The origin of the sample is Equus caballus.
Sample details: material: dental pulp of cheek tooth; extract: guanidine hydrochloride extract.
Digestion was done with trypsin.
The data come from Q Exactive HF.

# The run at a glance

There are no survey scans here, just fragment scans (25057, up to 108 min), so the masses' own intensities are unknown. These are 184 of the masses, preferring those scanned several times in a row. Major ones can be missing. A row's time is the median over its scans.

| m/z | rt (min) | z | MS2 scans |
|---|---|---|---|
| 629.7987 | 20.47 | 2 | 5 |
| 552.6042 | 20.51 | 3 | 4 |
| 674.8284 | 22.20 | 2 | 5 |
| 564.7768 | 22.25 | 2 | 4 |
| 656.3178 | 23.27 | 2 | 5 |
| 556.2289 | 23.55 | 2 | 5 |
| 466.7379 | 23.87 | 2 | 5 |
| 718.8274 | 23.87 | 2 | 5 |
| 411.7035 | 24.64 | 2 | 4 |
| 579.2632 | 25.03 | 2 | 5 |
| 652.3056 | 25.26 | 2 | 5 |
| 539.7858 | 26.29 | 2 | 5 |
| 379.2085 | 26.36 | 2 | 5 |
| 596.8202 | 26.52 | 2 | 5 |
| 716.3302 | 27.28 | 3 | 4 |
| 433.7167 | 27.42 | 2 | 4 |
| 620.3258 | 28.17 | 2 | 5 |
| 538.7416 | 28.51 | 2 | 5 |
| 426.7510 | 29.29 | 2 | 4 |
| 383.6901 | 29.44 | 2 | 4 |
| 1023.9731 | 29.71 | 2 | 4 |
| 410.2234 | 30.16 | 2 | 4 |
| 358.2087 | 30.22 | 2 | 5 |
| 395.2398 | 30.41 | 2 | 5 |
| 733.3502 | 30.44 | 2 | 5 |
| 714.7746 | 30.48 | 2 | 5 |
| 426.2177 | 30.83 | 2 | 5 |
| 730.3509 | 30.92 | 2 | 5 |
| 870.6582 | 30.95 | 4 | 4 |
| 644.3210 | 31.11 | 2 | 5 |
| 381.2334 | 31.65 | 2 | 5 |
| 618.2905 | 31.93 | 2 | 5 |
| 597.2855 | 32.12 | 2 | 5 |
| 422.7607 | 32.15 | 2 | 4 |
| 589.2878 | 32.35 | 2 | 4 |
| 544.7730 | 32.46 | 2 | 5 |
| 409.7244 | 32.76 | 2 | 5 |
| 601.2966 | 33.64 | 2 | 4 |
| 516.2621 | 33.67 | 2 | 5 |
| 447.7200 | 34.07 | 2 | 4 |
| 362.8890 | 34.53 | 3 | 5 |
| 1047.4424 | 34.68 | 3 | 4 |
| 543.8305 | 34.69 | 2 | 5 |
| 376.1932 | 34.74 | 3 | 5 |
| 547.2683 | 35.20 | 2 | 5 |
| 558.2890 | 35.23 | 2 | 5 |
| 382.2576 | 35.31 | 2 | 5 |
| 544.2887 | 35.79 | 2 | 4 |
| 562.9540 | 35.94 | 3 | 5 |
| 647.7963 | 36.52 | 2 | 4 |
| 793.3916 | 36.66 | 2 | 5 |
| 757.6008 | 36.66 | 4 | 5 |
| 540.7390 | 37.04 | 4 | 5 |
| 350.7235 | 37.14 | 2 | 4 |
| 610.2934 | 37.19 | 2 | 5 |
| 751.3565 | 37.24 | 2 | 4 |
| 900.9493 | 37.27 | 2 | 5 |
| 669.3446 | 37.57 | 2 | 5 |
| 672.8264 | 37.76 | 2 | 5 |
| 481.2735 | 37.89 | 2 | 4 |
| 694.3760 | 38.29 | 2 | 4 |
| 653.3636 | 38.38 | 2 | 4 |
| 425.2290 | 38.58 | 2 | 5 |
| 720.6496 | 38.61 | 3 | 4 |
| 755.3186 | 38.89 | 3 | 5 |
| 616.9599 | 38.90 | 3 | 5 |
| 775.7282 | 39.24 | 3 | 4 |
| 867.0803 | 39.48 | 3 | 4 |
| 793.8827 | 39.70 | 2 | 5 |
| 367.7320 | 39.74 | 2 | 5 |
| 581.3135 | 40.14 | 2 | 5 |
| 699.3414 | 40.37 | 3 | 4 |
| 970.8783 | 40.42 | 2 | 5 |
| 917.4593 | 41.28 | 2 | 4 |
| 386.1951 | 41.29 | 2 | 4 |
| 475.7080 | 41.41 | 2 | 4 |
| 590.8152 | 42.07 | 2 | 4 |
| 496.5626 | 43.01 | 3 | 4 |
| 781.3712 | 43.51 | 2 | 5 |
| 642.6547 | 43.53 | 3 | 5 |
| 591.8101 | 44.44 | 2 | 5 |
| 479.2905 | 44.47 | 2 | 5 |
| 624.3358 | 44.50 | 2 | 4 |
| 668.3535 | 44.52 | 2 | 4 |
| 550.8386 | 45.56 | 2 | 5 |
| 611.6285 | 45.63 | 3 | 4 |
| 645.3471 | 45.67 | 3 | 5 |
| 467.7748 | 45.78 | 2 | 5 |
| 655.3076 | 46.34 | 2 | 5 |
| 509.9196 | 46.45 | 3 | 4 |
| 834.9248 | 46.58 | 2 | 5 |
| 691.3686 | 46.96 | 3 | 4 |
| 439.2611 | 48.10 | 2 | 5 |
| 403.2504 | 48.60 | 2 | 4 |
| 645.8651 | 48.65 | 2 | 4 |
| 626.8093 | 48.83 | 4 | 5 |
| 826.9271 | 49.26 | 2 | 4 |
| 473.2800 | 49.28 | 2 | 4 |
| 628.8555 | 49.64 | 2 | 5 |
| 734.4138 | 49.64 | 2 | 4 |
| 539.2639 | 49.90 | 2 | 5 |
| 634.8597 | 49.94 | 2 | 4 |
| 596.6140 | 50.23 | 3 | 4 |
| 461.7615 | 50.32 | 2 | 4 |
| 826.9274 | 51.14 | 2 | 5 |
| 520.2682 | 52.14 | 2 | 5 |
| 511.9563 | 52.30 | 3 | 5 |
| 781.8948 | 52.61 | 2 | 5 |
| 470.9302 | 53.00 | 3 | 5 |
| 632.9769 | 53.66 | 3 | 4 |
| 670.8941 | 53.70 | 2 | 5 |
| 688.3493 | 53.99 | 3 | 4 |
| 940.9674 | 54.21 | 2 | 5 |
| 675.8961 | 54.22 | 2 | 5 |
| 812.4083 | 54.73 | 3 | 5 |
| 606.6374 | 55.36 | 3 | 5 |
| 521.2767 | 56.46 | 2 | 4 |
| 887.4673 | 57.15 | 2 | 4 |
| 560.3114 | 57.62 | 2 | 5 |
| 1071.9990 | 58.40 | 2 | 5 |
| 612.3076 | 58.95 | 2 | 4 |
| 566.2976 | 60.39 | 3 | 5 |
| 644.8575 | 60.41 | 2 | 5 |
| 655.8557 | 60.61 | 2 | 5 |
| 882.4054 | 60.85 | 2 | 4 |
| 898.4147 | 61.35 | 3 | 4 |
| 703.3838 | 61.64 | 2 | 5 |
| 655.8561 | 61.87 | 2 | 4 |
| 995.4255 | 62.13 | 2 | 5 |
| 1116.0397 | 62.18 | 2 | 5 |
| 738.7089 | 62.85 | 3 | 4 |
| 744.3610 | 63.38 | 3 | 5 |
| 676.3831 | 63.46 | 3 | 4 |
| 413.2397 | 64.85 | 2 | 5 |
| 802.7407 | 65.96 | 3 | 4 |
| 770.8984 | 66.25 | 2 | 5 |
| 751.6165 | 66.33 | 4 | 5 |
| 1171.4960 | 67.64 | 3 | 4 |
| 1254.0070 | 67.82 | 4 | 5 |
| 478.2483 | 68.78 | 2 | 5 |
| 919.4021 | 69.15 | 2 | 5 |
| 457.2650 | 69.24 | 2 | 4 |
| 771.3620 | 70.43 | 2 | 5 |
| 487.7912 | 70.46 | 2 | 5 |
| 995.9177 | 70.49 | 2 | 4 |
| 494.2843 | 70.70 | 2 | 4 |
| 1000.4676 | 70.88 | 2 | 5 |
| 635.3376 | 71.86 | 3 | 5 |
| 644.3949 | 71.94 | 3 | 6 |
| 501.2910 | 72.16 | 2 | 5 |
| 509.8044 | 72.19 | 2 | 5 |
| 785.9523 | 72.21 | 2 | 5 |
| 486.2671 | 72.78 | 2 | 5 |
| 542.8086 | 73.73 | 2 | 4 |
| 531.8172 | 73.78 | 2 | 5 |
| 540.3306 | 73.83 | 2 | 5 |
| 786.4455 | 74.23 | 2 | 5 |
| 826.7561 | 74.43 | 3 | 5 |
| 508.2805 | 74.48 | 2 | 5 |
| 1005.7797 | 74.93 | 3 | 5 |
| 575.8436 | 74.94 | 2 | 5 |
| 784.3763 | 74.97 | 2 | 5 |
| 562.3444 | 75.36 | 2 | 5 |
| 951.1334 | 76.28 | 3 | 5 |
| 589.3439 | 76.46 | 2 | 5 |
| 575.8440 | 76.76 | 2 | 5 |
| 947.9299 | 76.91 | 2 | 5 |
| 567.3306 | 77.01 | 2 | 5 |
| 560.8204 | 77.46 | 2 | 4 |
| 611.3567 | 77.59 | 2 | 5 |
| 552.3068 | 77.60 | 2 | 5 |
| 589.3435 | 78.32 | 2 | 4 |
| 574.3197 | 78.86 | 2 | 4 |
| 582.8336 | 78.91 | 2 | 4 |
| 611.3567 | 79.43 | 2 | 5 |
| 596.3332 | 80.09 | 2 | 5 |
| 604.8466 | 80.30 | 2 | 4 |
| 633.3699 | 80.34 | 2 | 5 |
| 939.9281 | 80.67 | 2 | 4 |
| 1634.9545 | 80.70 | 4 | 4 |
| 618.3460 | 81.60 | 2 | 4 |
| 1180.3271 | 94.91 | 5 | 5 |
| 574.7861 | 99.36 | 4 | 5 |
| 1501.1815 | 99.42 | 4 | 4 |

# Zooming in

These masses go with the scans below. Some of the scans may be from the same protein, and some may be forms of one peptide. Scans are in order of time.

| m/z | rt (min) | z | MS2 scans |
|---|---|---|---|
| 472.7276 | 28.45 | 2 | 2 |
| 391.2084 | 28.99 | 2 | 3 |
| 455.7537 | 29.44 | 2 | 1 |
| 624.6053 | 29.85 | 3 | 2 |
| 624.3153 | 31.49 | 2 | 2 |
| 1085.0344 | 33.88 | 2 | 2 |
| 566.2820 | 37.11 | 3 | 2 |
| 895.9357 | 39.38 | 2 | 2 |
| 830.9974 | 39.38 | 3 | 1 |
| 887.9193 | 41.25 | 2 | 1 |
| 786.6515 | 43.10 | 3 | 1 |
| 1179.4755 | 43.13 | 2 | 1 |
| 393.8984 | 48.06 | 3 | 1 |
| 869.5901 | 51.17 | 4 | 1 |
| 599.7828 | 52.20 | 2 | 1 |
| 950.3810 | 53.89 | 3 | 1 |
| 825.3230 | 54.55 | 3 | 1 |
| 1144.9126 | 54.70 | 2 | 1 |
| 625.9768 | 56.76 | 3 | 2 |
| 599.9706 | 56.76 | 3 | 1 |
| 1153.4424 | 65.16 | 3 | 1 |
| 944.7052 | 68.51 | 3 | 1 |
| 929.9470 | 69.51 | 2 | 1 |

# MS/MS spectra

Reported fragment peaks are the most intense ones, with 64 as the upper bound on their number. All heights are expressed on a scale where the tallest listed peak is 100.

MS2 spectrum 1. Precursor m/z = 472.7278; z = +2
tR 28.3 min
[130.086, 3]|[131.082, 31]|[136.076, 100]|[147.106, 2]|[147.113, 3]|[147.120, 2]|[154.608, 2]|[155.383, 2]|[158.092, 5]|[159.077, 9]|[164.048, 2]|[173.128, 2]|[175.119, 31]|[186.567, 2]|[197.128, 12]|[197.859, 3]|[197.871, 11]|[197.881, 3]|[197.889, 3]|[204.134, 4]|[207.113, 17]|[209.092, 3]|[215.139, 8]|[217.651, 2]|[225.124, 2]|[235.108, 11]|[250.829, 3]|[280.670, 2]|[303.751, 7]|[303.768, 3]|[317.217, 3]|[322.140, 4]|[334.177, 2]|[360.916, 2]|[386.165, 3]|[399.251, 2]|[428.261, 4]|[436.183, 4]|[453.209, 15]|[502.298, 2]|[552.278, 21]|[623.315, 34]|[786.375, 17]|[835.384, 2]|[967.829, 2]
Assignments:
a2 131.082
immonium Y 136.076
y1-NH3 158.092
b2 159.077
y1 175.119
int. AY-CO 207.113
int. AY 235.108
b3 322.140
int. YAV 334.177
y3-NH3 436.183
y3 453.209
y4 552.278
y5 623.315
y6 786.375
ID: SAYAVYDR, almost certain

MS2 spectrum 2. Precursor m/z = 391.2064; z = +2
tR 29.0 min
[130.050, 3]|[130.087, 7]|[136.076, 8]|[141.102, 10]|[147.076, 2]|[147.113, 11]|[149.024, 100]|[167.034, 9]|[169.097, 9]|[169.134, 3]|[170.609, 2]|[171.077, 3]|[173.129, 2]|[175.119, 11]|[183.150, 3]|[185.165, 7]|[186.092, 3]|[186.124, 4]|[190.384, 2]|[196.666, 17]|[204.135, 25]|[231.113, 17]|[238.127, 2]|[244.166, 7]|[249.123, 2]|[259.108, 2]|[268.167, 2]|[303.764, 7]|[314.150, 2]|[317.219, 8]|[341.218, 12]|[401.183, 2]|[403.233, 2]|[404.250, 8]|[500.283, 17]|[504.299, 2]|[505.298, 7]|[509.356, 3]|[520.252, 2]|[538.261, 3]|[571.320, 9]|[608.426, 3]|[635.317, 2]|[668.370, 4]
Assignments:
y1-NH3 130.087
y1 147.113
y2-H2O 186.124
y2 204.135
a2 249.123
b2-H2O 259.108
y3 317.219
y4 404.250
y5 505.298
ID: EFTSLGK, highly likely

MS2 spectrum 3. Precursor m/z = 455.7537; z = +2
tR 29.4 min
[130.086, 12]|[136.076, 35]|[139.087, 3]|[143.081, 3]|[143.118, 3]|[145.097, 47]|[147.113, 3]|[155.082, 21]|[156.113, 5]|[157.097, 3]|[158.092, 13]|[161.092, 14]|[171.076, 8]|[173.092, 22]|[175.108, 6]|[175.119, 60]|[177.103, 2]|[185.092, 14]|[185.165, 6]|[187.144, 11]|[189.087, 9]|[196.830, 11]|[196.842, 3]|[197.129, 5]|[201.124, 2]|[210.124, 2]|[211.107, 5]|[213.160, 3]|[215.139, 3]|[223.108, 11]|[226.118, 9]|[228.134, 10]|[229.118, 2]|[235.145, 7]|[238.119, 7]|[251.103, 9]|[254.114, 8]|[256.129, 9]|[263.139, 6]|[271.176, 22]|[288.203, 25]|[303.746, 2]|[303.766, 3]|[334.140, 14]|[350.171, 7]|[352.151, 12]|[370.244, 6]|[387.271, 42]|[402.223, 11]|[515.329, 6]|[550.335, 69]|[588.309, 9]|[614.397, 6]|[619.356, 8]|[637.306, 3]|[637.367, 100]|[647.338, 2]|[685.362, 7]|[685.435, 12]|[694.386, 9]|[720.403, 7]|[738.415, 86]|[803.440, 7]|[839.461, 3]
Assignments:
immonium Y 136.076
a2 145.097
b2-H2O 155.082
y1-NH3 158.092
int. TS-CO 161.092
int. TS-H2O 171.076
b2 173.092
y1 175.119
int. VL-CO 185.165
int. TS 189.087
int. VL 213.160
int. SY-CO 223.108
int. YV-CO 235.145
int. SY 251.103
b3-H2O 256.129
int. YV 263.139
y2-NH3 271.176
y2 288.203
int. TSY-H2O 334.140
int. SYV 350.171
int. TSY 352.151
y3-NH3 370.244
y3 387.271
y4 550.335
y5-H2O 619.356
y5 637.367
y6-H2O 720.403
y6 738.415
y7 839.461
ID: ATTSYVLR, almost certain

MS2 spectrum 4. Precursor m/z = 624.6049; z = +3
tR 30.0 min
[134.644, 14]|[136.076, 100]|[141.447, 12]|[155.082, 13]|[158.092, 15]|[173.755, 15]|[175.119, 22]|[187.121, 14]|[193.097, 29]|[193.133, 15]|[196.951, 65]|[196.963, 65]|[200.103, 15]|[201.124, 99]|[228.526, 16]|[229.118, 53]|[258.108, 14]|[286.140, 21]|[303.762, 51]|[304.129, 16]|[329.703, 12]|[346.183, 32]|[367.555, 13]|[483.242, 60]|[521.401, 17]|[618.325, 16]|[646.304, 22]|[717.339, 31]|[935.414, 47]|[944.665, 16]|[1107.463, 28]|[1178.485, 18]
Assignments:
immonium Y 136.076
y1-NH3 158.092
y1 175.119
a2 201.124
b2 229.118
b3 286.140
y3 346.183
y4 483.242
y5 646.304
y6 717.339
y8 935.414
y10 1107.463
ID: VEGYSGTAGDSMAYHNGR, almost certain

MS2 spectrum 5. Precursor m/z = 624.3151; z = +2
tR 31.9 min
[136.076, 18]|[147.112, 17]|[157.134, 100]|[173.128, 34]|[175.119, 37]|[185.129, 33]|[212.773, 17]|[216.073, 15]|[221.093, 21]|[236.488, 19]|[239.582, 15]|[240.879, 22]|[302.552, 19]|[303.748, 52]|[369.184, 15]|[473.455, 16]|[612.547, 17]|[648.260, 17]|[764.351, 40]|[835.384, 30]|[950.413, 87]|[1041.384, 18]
Assignments:
a2 157.134
y1 175.119
b2 185.129
y7 764.351
y8 835.384
y9 950.413
ID: ALIDASEANSTR, highly likely

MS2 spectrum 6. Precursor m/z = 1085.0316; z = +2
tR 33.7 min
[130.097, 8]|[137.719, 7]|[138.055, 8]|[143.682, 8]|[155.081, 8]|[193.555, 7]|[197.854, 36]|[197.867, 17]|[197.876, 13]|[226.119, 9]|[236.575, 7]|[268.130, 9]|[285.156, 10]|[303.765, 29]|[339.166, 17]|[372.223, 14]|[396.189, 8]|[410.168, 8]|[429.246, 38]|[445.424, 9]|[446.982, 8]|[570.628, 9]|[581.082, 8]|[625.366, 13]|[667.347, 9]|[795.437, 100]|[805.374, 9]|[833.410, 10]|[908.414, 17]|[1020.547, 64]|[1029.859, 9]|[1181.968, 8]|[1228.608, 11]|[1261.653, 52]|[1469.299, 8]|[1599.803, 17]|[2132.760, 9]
Assignments: none made
ID: no confident match

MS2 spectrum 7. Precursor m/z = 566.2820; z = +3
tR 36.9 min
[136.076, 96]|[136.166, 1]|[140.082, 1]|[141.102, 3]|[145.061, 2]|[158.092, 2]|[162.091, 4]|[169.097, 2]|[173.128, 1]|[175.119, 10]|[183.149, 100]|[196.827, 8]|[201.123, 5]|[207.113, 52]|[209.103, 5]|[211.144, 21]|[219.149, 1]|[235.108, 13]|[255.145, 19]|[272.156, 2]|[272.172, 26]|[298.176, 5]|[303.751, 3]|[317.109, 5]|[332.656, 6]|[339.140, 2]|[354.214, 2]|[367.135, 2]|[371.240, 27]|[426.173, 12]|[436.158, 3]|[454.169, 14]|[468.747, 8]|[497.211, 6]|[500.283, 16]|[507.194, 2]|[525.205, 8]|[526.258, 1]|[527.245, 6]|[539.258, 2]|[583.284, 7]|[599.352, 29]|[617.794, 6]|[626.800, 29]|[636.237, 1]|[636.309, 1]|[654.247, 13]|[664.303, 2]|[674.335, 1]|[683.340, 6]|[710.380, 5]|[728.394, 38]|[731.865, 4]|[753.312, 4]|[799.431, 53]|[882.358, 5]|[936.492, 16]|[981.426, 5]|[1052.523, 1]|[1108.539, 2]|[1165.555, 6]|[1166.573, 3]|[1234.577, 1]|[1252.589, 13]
Assignments:
immonium Y 136.076
int. AP-CO 141.102
int. SG 145.061
y1-NH3 158.092
int. AP 169.097
int. IS-CO 173.128
y1 175.119
int. PI-CO 183.149
int. IS 201.123
a2 207.113
int. HA 209.103
int. PI 211.144
b2 235.108
y2-NH3 255.145
y2 272.172
int. PIS 298.176
int. SGGD 317.109
y3-NH3 354.214
int. GGDH 367.135
y3 371.240
y8++ 468.747
y4 500.283
y9++ 526.258
int. PISGGD 527.245
y11++ 583.284
y5 599.352
y12-H2O++ 617.794
y12++ 626.800
y13-H2O++ 674.335
y13++ 683.340
y6-H2O 710.380
y6 728.394
y14++ 731.865
y7 799.431
y8 936.492
y10 1108.539
y11 1165.555
y12-H2O 1234.577
y12 1252.589
ID: YAPISGGDHAEVEVPR, almost certain

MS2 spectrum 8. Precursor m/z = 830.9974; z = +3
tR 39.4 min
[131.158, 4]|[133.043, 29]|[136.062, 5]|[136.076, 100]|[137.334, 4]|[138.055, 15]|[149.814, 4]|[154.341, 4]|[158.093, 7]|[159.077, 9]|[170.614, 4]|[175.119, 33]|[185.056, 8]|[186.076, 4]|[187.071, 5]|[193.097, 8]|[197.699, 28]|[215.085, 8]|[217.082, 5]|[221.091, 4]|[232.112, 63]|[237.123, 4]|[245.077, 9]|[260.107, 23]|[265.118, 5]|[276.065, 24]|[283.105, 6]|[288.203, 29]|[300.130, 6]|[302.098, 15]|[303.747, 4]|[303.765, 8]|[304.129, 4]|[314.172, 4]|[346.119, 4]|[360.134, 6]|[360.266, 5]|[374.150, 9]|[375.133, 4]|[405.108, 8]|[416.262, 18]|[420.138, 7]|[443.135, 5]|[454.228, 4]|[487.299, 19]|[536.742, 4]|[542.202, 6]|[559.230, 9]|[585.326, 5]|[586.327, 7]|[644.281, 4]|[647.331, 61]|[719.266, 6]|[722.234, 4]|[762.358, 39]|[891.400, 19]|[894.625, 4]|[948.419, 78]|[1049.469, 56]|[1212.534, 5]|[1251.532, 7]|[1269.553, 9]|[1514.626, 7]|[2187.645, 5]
Assignments:
a1 133.043
immonium Y 136.076
y1-NH3 158.093
int. TG 159.077
y1 175.119
int. EG 187.071
int. GY-CO 193.097
int. DE-CO 217.082
int. GY 221.091
a2 232.112
int. YT-CO 237.123
int. DE 245.077
b2 260.107
int. YT 265.118
int. C(cam)D 276.065
y2 288.203
int. NGQ 300.130
int. DEG 302.098
int. GQC(cam) 346.119
int. C(cam)AQ 360.134
b3 374.150
int. VC(cam)D 375.133
int. C(cam)DE 405.108
y3 416.262
int. C(cam)VC(cam) 420.138
y4 487.299
b5-NH3 542.202
b5 559.230
y5 647.331
b6 719.266
y6 762.358
y7 891.400
y8 948.419
y9 1049.469
y10 1212.534
y11-H2O 1251.532
y11 1269.553
ID: C(cam)VNGQC(cam)VC(cam)DEGYTGEDC(cam)AQLR, almost certain

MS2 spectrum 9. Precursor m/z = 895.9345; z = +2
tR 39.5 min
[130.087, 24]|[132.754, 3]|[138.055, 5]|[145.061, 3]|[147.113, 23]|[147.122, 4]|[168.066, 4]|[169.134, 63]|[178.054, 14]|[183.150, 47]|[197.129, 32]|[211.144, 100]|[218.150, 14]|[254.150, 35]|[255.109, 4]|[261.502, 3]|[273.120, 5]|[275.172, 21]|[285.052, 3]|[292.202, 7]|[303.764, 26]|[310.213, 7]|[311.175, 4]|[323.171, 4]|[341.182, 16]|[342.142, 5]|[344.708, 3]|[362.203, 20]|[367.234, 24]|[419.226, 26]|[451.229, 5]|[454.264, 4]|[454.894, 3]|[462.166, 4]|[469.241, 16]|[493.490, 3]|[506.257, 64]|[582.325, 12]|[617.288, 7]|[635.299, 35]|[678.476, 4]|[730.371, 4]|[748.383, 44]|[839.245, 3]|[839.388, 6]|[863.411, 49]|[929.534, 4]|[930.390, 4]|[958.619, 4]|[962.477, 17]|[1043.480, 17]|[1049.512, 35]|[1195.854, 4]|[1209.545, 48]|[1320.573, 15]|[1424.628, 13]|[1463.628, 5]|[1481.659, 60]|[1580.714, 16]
Assignments:
y1-NH3 130.087
int. GS 145.061
y1 147.113
int. PV-CO 169.134
a2 183.150
int. PV 197.129
b2 211.144
y2 218.150
int. PVG 254.150
int. GSQ-H2O 255.109
int. GSQ 273.120
y3 275.172
b3-H2O 292.202
b3 310.213
int. PVGS 341.182
y4 362.203
b4 367.234
y5 419.226
b5 454.264
int. C(cam)SVD 462.166
int. PVGSQ 469.241
y6 506.257
b6 582.325
y7-H2O 617.288
y7 635.299
y8-H2O 730.371
y8 748.383
y17++ 839.388
y9 863.411
y10 962.477
b10 1043.480
y11 1049.512
y12 1209.545
y13-NH3 1320.573
y14 1424.628
y15 1481.659
y16 1580.714
ID: LPVGSQC(cam)SVDLESGSGAK, almost certain

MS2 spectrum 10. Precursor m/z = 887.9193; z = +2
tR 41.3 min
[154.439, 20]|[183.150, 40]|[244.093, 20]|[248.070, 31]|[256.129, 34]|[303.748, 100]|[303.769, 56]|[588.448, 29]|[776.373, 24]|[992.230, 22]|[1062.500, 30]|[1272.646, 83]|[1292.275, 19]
Assignments:
b2 248.070
int. SPA 256.129
y7 776.373
y10 1062.500
y12 1272.646
ID: SC(cam)SPAPLSQASADLENK, highly likely

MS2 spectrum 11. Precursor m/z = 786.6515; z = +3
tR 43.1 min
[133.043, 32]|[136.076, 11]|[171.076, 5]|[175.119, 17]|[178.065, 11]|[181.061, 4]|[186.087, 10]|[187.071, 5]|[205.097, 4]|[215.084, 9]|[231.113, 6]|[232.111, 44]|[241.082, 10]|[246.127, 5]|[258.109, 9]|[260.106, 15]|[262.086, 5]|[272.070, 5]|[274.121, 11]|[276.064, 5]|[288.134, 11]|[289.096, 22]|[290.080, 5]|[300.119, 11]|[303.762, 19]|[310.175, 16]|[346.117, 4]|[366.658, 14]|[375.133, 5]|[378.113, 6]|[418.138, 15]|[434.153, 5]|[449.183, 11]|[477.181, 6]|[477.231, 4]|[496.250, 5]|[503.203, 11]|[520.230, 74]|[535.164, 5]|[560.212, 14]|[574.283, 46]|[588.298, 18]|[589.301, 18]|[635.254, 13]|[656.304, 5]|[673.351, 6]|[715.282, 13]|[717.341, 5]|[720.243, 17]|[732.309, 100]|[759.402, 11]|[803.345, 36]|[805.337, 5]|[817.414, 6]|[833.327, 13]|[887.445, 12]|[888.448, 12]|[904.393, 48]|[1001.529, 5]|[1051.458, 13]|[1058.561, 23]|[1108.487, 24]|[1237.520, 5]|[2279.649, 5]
Assignments:
a1 133.043
y1 175.119
int. EG 187.071
int. GF 205.097
a2 232.111
int. C(cam)I-CO 246.127
int. QE 258.109
b2 260.106
int. C(cam)I 274.121
int. DC(cam) 276.064
int. QC(cam) 289.096
int. GQC(cam) 346.117
y6++ 366.658
b3 375.133
int. C(cam)QE 418.138
int. C(cam)IC(cam) 434.153
y4-NH3 503.203
y4 520.230
b5 560.212
y5 635.254
y6-NH3 715.282
b6 720.243
y6 732.309
y7 803.345
a7 805.337
b7 833.327
y8 904.393
y9 1051.458
y10 1108.487
y11 1237.520
ID: C(cam)VDGQC(cam)IC(cam)QEGFTAPDC(cam)GQR, almost certain
Probably mixed in: GAGTGGLGLAVEGPSEAK (2+), giving b3 186.087, y6 588.298, y7 717.341, y9 887.445

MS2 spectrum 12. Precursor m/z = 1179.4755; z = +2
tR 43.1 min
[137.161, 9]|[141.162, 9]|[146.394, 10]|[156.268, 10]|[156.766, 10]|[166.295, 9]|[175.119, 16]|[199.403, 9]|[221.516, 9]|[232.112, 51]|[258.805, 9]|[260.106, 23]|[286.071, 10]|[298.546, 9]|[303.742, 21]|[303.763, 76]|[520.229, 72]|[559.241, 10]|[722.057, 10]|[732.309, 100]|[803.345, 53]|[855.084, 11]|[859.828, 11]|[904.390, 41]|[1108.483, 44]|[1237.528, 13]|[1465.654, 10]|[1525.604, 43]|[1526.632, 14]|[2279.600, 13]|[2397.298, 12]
The same neutral mass as scan 11, at another charge and at about the same time. Shared peaks include scan 11's b2, y1, y4, y6, y7, y8, y10 and y11.
Assignments:
y1 175.119
a2 232.112
b2 260.106
y4 520.229
y6 732.309
y7 803.345
y8 904.390
y10 1108.483
y11 1237.528
y13 1525.604
ID: C(cam)VDGQC(cam)IC(cam)QEGFTAPDC(cam)GQR, highly likely

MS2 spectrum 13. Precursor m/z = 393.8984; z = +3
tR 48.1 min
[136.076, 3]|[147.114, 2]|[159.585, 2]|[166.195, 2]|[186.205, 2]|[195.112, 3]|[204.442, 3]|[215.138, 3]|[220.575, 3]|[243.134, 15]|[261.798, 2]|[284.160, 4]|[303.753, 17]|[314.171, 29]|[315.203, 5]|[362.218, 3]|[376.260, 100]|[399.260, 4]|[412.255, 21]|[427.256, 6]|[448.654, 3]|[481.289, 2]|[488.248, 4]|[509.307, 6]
Assignments:
y1 147.114
a2 215.138
b2 243.134
b3 314.171
y3 315.203
a4 399.260
y4 412.255
b4 427.256
y5 509.307
ID: LEAIIMPPPAK, almost certain

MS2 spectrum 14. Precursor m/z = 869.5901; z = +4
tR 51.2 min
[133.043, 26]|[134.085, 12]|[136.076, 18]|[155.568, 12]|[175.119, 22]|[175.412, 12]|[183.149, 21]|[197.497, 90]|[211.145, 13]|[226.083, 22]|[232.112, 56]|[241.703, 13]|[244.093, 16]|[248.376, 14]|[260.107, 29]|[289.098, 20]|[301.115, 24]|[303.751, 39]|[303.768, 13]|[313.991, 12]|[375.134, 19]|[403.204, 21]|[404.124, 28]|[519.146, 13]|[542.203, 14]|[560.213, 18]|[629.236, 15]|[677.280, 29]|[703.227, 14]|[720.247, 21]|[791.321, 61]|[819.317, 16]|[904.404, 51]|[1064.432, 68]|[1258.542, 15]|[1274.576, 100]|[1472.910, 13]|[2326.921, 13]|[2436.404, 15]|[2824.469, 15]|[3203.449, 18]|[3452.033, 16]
Assignments:
a1 133.043
y1 175.119
int. PL-CO 183.149
int. PL 211.145
a2 232.112
int. QD 244.093
b2 260.107
int. QC(cam) 289.098
int. DGQ 301.115
b3 375.134
y3 403.204
int. C(cam)QD 404.124
b5-H2O 542.203
b5 560.213
y5 677.280
b6-NH3 703.227
b6 720.247
y6 791.321
b7 819.317
y7 904.404
y8 1064.432
y10 1274.576
ID: C(cam)VDGQC(cam)VC(cam)QDGFAGEDC(cam)NEPLC(cam)LNNC(cam)NNR, highly likely

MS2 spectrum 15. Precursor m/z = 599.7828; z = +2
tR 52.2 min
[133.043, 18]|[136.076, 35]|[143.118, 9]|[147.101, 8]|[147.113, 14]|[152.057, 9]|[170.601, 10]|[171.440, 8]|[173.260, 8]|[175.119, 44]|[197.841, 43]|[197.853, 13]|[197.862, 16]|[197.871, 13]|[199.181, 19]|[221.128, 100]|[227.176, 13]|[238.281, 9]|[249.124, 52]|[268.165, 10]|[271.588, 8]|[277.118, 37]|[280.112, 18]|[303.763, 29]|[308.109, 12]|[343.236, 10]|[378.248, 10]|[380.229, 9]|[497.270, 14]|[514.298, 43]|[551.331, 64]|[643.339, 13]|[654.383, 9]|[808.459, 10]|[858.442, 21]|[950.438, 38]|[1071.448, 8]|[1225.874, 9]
Assignments:
immonium C(cam) 133.043
y1 175.119
a2 221.128
b2 249.124
y4-NH3 497.270
y4 514.298
y5 643.339
y7 950.438
ID: TFC(cam)FEPLER, almost certain

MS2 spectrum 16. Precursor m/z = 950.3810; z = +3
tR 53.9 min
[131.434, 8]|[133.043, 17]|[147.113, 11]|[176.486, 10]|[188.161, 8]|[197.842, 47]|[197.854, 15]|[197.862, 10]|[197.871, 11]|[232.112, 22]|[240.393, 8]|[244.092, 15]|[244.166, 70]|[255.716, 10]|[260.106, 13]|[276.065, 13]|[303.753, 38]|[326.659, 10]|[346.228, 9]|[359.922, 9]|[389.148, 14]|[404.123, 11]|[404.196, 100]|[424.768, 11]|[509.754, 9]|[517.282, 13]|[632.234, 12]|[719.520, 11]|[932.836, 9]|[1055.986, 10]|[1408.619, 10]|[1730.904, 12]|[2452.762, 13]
Assignments:
a1 133.043
y1 147.113
a2 232.112
int. EN 244.092
y2 244.166
b2 260.106
int. C(cam)D 276.065
b3 389.148
int. NEC(cam) 404.123
y3 404.196
y4 517.282
b5 632.234
y12 1408.619
ID: C(cam)VENEC(cam)VC(cam)DAGFTGEDC(cam)SELIC(cam)PK, highly likely

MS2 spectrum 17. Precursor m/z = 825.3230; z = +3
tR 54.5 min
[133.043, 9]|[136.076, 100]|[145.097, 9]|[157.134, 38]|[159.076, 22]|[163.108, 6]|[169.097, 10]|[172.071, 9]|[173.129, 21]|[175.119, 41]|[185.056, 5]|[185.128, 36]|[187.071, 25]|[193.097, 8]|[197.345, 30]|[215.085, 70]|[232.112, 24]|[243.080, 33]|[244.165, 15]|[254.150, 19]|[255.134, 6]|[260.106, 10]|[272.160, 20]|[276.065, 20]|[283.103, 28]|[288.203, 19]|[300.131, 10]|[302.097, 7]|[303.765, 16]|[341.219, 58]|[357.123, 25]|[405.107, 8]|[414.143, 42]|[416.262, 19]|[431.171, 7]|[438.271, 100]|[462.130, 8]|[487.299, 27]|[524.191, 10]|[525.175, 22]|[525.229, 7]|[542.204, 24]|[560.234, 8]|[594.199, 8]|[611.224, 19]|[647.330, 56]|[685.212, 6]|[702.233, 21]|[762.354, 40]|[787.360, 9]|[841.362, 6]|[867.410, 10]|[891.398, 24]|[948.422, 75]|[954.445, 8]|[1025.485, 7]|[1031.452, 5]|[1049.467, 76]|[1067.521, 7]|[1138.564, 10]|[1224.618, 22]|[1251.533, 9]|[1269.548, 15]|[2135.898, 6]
Relative to scan 8, the neutral mass is about 17.02 Da lighter. The peaks in common include scan 8's y3, y4, y5, y6, y7, y8, y9 and y11. Moved by the same mass: that scan's b2 to 243.080, b3 to 357.123, b5 to 542.204, b6 to 702.233.
Assignments:
immonium C(cam) 133.043
immonium Y 136.076
int. TG 159.076
int. NG 172.071
y1 175.119
int. EG 187.071
a2 215.085
int. C(cam)V-CO 232.112
b2 243.080
int. C(cam)V 260.106
int. C(cam)D 276.065
y2 288.203
int. NGQ 300.131
int. DEG 302.097
b3 357.123
int. C(cam)DE 405.107
b4 414.143
y3 416.262
int. C(cam)DEG 462.130
y4 487.299
b5-H2O 524.191
b5-NH3 525.175
b5 542.204
y5 647.330
b6-NH3 685.212
b6 702.233
y6 762.354
y7 891.398
y8 948.422
y9-H2O 1031.452
y9 1049.467
y11-H2O 1251.533
y11 1269.548
ID: C(pyrocam)VNGQC(cam)VC(cam)DEGYTGEDC(cam)AQLR, more likely than not

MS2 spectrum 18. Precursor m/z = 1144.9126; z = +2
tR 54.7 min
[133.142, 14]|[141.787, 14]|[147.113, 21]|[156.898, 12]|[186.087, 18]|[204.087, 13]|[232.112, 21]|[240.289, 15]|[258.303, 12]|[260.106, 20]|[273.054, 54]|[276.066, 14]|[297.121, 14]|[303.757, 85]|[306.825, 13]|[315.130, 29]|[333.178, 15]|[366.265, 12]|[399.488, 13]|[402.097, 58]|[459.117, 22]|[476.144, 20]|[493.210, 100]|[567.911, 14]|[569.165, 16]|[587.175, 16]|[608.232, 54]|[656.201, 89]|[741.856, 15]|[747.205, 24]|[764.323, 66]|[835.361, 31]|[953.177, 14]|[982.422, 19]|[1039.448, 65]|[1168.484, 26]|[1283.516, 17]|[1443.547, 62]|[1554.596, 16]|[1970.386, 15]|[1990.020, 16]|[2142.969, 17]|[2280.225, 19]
Assignments:
y1 147.113
int. GQ 186.087
int. C(cam)V-CO 232.112
int. C(cam)V 260.106
b2 273.054
int. C(cam)D 276.066
int. EGQ-H2O 297.121
int. EGQ 315.130
y3 333.178
b3 402.097
b4 459.117
y4 493.210
b5-H2O 569.165
b5 587.175
y5 608.232
b6 747.205
y7 764.323
y8 835.361
y9 982.422
y10 1039.448
y11 1168.484
y12 1283.516
y13 1443.547
ID: C(pyrocam)EEGQC(cam)VC(cam)DEGFAGVDC(cam)GEK, more likely than not

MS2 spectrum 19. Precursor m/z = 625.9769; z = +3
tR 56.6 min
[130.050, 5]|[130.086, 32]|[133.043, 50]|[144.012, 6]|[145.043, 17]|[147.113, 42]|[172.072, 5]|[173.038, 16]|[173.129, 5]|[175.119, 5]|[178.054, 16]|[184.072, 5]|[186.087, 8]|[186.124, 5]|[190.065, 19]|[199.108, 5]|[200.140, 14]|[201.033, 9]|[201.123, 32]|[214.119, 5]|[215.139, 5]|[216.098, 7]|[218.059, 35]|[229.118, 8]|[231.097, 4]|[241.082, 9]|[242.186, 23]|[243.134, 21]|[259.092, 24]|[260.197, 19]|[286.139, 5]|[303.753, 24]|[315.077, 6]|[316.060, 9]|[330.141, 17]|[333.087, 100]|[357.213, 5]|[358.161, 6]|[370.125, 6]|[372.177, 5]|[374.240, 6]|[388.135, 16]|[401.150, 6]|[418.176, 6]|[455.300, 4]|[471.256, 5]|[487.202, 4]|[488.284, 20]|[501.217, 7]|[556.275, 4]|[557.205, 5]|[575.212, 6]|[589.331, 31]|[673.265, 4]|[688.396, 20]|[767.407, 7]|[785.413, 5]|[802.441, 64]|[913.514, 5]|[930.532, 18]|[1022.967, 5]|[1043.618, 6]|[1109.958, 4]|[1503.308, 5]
Assignments:
y1-NH3 130.086
a1 133.043
y1 147.113
int. VT-CO 173.129
int. NV-CO 186.124
a2 190.065
int. VT 201.123
int. NV 214.119
int. LE-CO 215.139
int. TN 216.098
b2 218.059
int. DL 229.118
int. EE-CO 231.097
int. EE-H2O 241.082
y2-H2O 242.186
int. LE 243.134
int. EE 259.092
y2 260.197
int. GDL 286.139
b3-H2O 315.077
int. TNN 330.141
b3 333.087
y3-NH3 357.213
int. DLE 358.161
int. EEE-H2O 370.125
int. LEE 372.177
y3 374.240
int. EEE 388.135
int. LKNV 455.300
y4-NH3 471.256
int. DLEE 487.202
y4 488.284
int. LEEE 501.217
b5-H2O 557.205
b5 575.212
y5 589.331
y6 688.396
y7-NH3 785.413
y7 802.441
y8-NH3 913.514
y8 930.532
y9 1043.618
ID: C(cam)GDLEEELKNVTNNLK, almost certain

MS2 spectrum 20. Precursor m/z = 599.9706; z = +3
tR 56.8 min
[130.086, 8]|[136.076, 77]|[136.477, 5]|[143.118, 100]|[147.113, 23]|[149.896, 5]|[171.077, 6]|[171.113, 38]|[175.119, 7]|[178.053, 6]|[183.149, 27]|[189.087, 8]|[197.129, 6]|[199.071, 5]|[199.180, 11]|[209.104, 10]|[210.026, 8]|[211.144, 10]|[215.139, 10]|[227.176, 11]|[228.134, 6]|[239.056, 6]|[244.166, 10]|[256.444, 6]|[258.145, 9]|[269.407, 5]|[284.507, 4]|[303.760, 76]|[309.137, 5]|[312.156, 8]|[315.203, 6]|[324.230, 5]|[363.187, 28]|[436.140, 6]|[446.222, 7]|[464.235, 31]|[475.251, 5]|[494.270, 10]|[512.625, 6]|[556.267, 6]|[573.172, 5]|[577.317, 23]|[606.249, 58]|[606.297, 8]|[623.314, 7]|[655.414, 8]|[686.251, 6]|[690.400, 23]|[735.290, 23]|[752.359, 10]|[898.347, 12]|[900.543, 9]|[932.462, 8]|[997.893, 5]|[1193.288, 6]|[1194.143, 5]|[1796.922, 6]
Assignments:
y1-NH3 130.086
immonium Y 136.076
a2 143.118
y1 147.113
int. TS-H2O 171.077
b2 171.113
int. PI-CO 183.149
int. TS 189.087
int. LT-H2O 197.129
int. IL-CO 199.180
int. PI 211.144
int. LT 215.139
int. IL 227.176
y2-H2O 258.145
int. PIL 324.230
y3 363.187
int. E(al)PGQ 436.140
y4-H2O 446.222
y4 464.235
y5 577.317
b6 606.249
y6 690.400
b7 735.290
b8 898.347
y8 900.543
ID: GLEPGQEYPILLTSEK with an aluminium ion in place of three protons (+23.958 Da); the site is not settled, highly likely

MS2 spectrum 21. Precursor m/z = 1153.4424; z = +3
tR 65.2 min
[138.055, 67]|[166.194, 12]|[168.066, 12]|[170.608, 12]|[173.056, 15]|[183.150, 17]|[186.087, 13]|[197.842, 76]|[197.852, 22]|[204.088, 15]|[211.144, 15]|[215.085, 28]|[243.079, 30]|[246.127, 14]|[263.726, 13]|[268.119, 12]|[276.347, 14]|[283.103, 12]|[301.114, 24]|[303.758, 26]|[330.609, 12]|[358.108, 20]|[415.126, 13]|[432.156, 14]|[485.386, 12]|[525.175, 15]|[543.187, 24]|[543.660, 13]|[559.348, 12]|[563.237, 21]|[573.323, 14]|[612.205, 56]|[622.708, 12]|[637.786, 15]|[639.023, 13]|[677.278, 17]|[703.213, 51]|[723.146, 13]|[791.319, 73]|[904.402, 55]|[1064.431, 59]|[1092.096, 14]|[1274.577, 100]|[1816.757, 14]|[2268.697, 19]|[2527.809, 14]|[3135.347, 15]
Assignments:
int. DG 173.056
int. PL-CO 183.150
int. GQ 186.087
int. PL 211.144
a2 215.085
b2 243.079
int. DGQ 301.114
b3 358.108
b4 415.126
b5-H2O 525.175
b5 543.187
y4 563.237
y10++ 637.786
y5 677.278
b6 703.213
y6 791.319
y7 904.402
y8 1064.431
y10 1274.577
ID: C(pyrocam)VDGQC(cam)VC(cam)QDGFAGEDC(cam)NEPLC(cam)LNNC(cam)NNR, about even

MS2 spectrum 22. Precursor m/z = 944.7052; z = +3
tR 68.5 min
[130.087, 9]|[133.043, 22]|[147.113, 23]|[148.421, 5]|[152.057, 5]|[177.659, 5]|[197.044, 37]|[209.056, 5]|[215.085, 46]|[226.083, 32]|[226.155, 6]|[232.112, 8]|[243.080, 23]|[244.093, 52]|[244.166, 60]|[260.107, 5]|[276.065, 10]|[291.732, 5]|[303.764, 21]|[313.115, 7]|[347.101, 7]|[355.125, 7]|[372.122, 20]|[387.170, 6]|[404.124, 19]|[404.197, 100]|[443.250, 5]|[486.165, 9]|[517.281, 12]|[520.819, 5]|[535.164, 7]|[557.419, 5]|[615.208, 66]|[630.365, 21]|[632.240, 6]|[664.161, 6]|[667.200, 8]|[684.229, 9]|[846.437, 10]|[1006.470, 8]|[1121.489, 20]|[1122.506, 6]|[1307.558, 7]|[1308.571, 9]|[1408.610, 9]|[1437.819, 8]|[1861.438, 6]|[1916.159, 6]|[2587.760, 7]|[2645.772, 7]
Relative to scan 16, the neutral mass is about 17.03 Da lighter. Recurring here: scan 16's y1, y2, y3, y4 and y12. Shifted by that mass: that scan's b2 to 243.080, b3 to 372.122, b5 to 615.208.
Assignments:
y1-NH3 130.087
immonium C(cam) 133.043
y1 147.113
a2 215.085
int. EN-H2O 226.083
y2-H2O 226.155
int. C(cam)V-CO 232.112
b2 243.080
int. EN 244.093
y2 244.166
int. C(cam)V 260.107
int. C(cam)D 276.065
int. C(cam)DA 347.101
b3 372.122
y3-NH3 387.170
int. NEC(cam) 404.124
y3 404.197
int. SELI 443.250
b4 486.165
y4 517.281
int. C(cam)VC(cam)D 535.164
b5 615.208
y5 630.365
y7 846.437
y8 1006.470
y9 1121.489
y11 1307.558
y11 isotope 1308.571
y12 1408.610
ID: C(pyrocam)VENEC(cam)VC(cam)DAGFTGEDC(cam)SELIC(cam)PK, more likely than not

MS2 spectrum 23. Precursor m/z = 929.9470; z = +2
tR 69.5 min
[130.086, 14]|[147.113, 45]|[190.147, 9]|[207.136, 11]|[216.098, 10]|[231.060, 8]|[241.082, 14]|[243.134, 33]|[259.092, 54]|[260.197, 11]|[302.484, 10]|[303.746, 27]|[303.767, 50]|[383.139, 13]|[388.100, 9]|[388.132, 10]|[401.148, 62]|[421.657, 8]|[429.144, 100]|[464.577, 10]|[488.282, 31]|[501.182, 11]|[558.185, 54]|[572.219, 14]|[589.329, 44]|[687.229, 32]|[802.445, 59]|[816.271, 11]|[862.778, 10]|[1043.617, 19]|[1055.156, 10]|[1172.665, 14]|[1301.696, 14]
Compared with scan 19, this peptide measures about 17.03 Da lighter. The peaks in common include scan 19's y1, y2, y4, y5, y7 and y9. Moved by the same mass: that scan's b5 to 558.185.
Assignments:
y1-NH3 130.086
y1 147.113
int. TN 216.098
int. EE-H2O 241.082
int. LE 243.134
int. EE 259.092
y2 260.197
int. EEE 388.132
a4 401.148
b4 429.144
y4 488.282
b5 558.185
y5 589.329
b6 687.229
y7 802.445
b7 816.271
y9 1043.617
y10 1172.665
y11 1301.696
ID: C(pyrocam)GDLEEELKNVTNNLK, more likely than not

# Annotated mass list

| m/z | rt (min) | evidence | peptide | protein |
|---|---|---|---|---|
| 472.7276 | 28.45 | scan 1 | SAYAVYDR | TNC |
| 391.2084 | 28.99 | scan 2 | EFTSLGK | Vitamin D-binding protein (F6T0P6) |
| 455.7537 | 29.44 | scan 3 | ATTSYVLR | TNC |
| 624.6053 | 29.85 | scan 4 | VEGYSGTAGDSMAYHNGR | TNC |
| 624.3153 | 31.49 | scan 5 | ALIDASEANSTR | TRIM25 |
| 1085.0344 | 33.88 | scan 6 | unknown | - |
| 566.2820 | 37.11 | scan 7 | YAPISGGDHAEVEVPR | TNC |
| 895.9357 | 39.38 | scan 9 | LPVGSQC(cam)SVDLESGSGAK | TNC |
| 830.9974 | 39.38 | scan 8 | C(cam)VNGQC(cam)VC(cam)DEGYTGEDC(cam)AQLR | TNC |
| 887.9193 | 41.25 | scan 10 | SC(cam)SPAPLSQASADLENK | TRIM25 |
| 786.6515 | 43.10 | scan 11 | C(cam)VDGQC(cam)IC(cam)QEGFTAPDC(cam)GQR | TNC |
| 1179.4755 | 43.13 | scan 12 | C(cam)VDGQC(cam)IC(cam)QEGFTAPDC(cam)GQR | TNC |
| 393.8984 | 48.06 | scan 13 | LEAIIMPPPAK | MACROH2A1 |
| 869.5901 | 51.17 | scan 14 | C(cam)VDGQC(cam)VC(cam)QDGFAGEDC(cam)NEPLC(cam)LNNC(cam)NNR | TNC |
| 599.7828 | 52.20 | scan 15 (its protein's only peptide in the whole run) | TFC(cam)FEPLER | UBA6 (rests on one peptide) |
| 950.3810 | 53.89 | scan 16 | C(cam)VENEC(cam)VC(cam)DAGFTGEDC(cam)SELIC(cam)PK | TNC |
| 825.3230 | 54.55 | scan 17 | C(pyrocam)VNGQC(cam)VC(cam)DEGYTGEDC(cam)AQLR (uncertain) | TNC, if the peptide is right |
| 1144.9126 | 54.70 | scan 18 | C(pyrocam)EEGQC(cam)VC(cam)DEGFAGVDC(cam)GEK (uncertain) | TNC, if the peptide is right |
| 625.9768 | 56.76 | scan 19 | C(cam)GDLEEELKNVTNNLK | TPM4 |
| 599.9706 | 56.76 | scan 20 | GLEPGQEYPILLTSEK with an aluminium ion in place of three protons (+23.958 Da); the site is not settled | TNC |
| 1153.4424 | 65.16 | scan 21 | C(pyrocam)VDGQC(cam)VC(cam)QDGFAGEDC(cam)NEPLC(cam)LNNC(cam)NNR (only a guess) | TNC, if the peptide is right |
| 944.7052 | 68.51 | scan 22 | C(pyrocam)VENEC(cam)VC(cam)DAGFTGEDC(cam)SELIC(cam)PK (uncertain) | TNC, if the peptide is right |
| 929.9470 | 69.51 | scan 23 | C(pyrocam)GDLEEELKNVTNNLK (uncertain) | TPM4, if the peptide is right |

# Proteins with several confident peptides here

- Scans 1, 3, 4, 7, 8, 9, 11, 12, 14, 16 and 20: 10 peptides of Tenascin (TNC, A0A3Q2HD92). These scans cover residues 58-75, 263-291, 294-317, 418-438, 573-592, 927-942, 1034-1057, 2265-2272 and 2286-2303 of its 2384 residues. Scans 17, 18, 21 and 22 may belong here too.
- Scans 5 and 10: 2 peptides of RING-type E3 ubiquitin transferase (TRIM25, F6TYY3). These scans cover residues 193-209 and 258-269 of its 637 residues.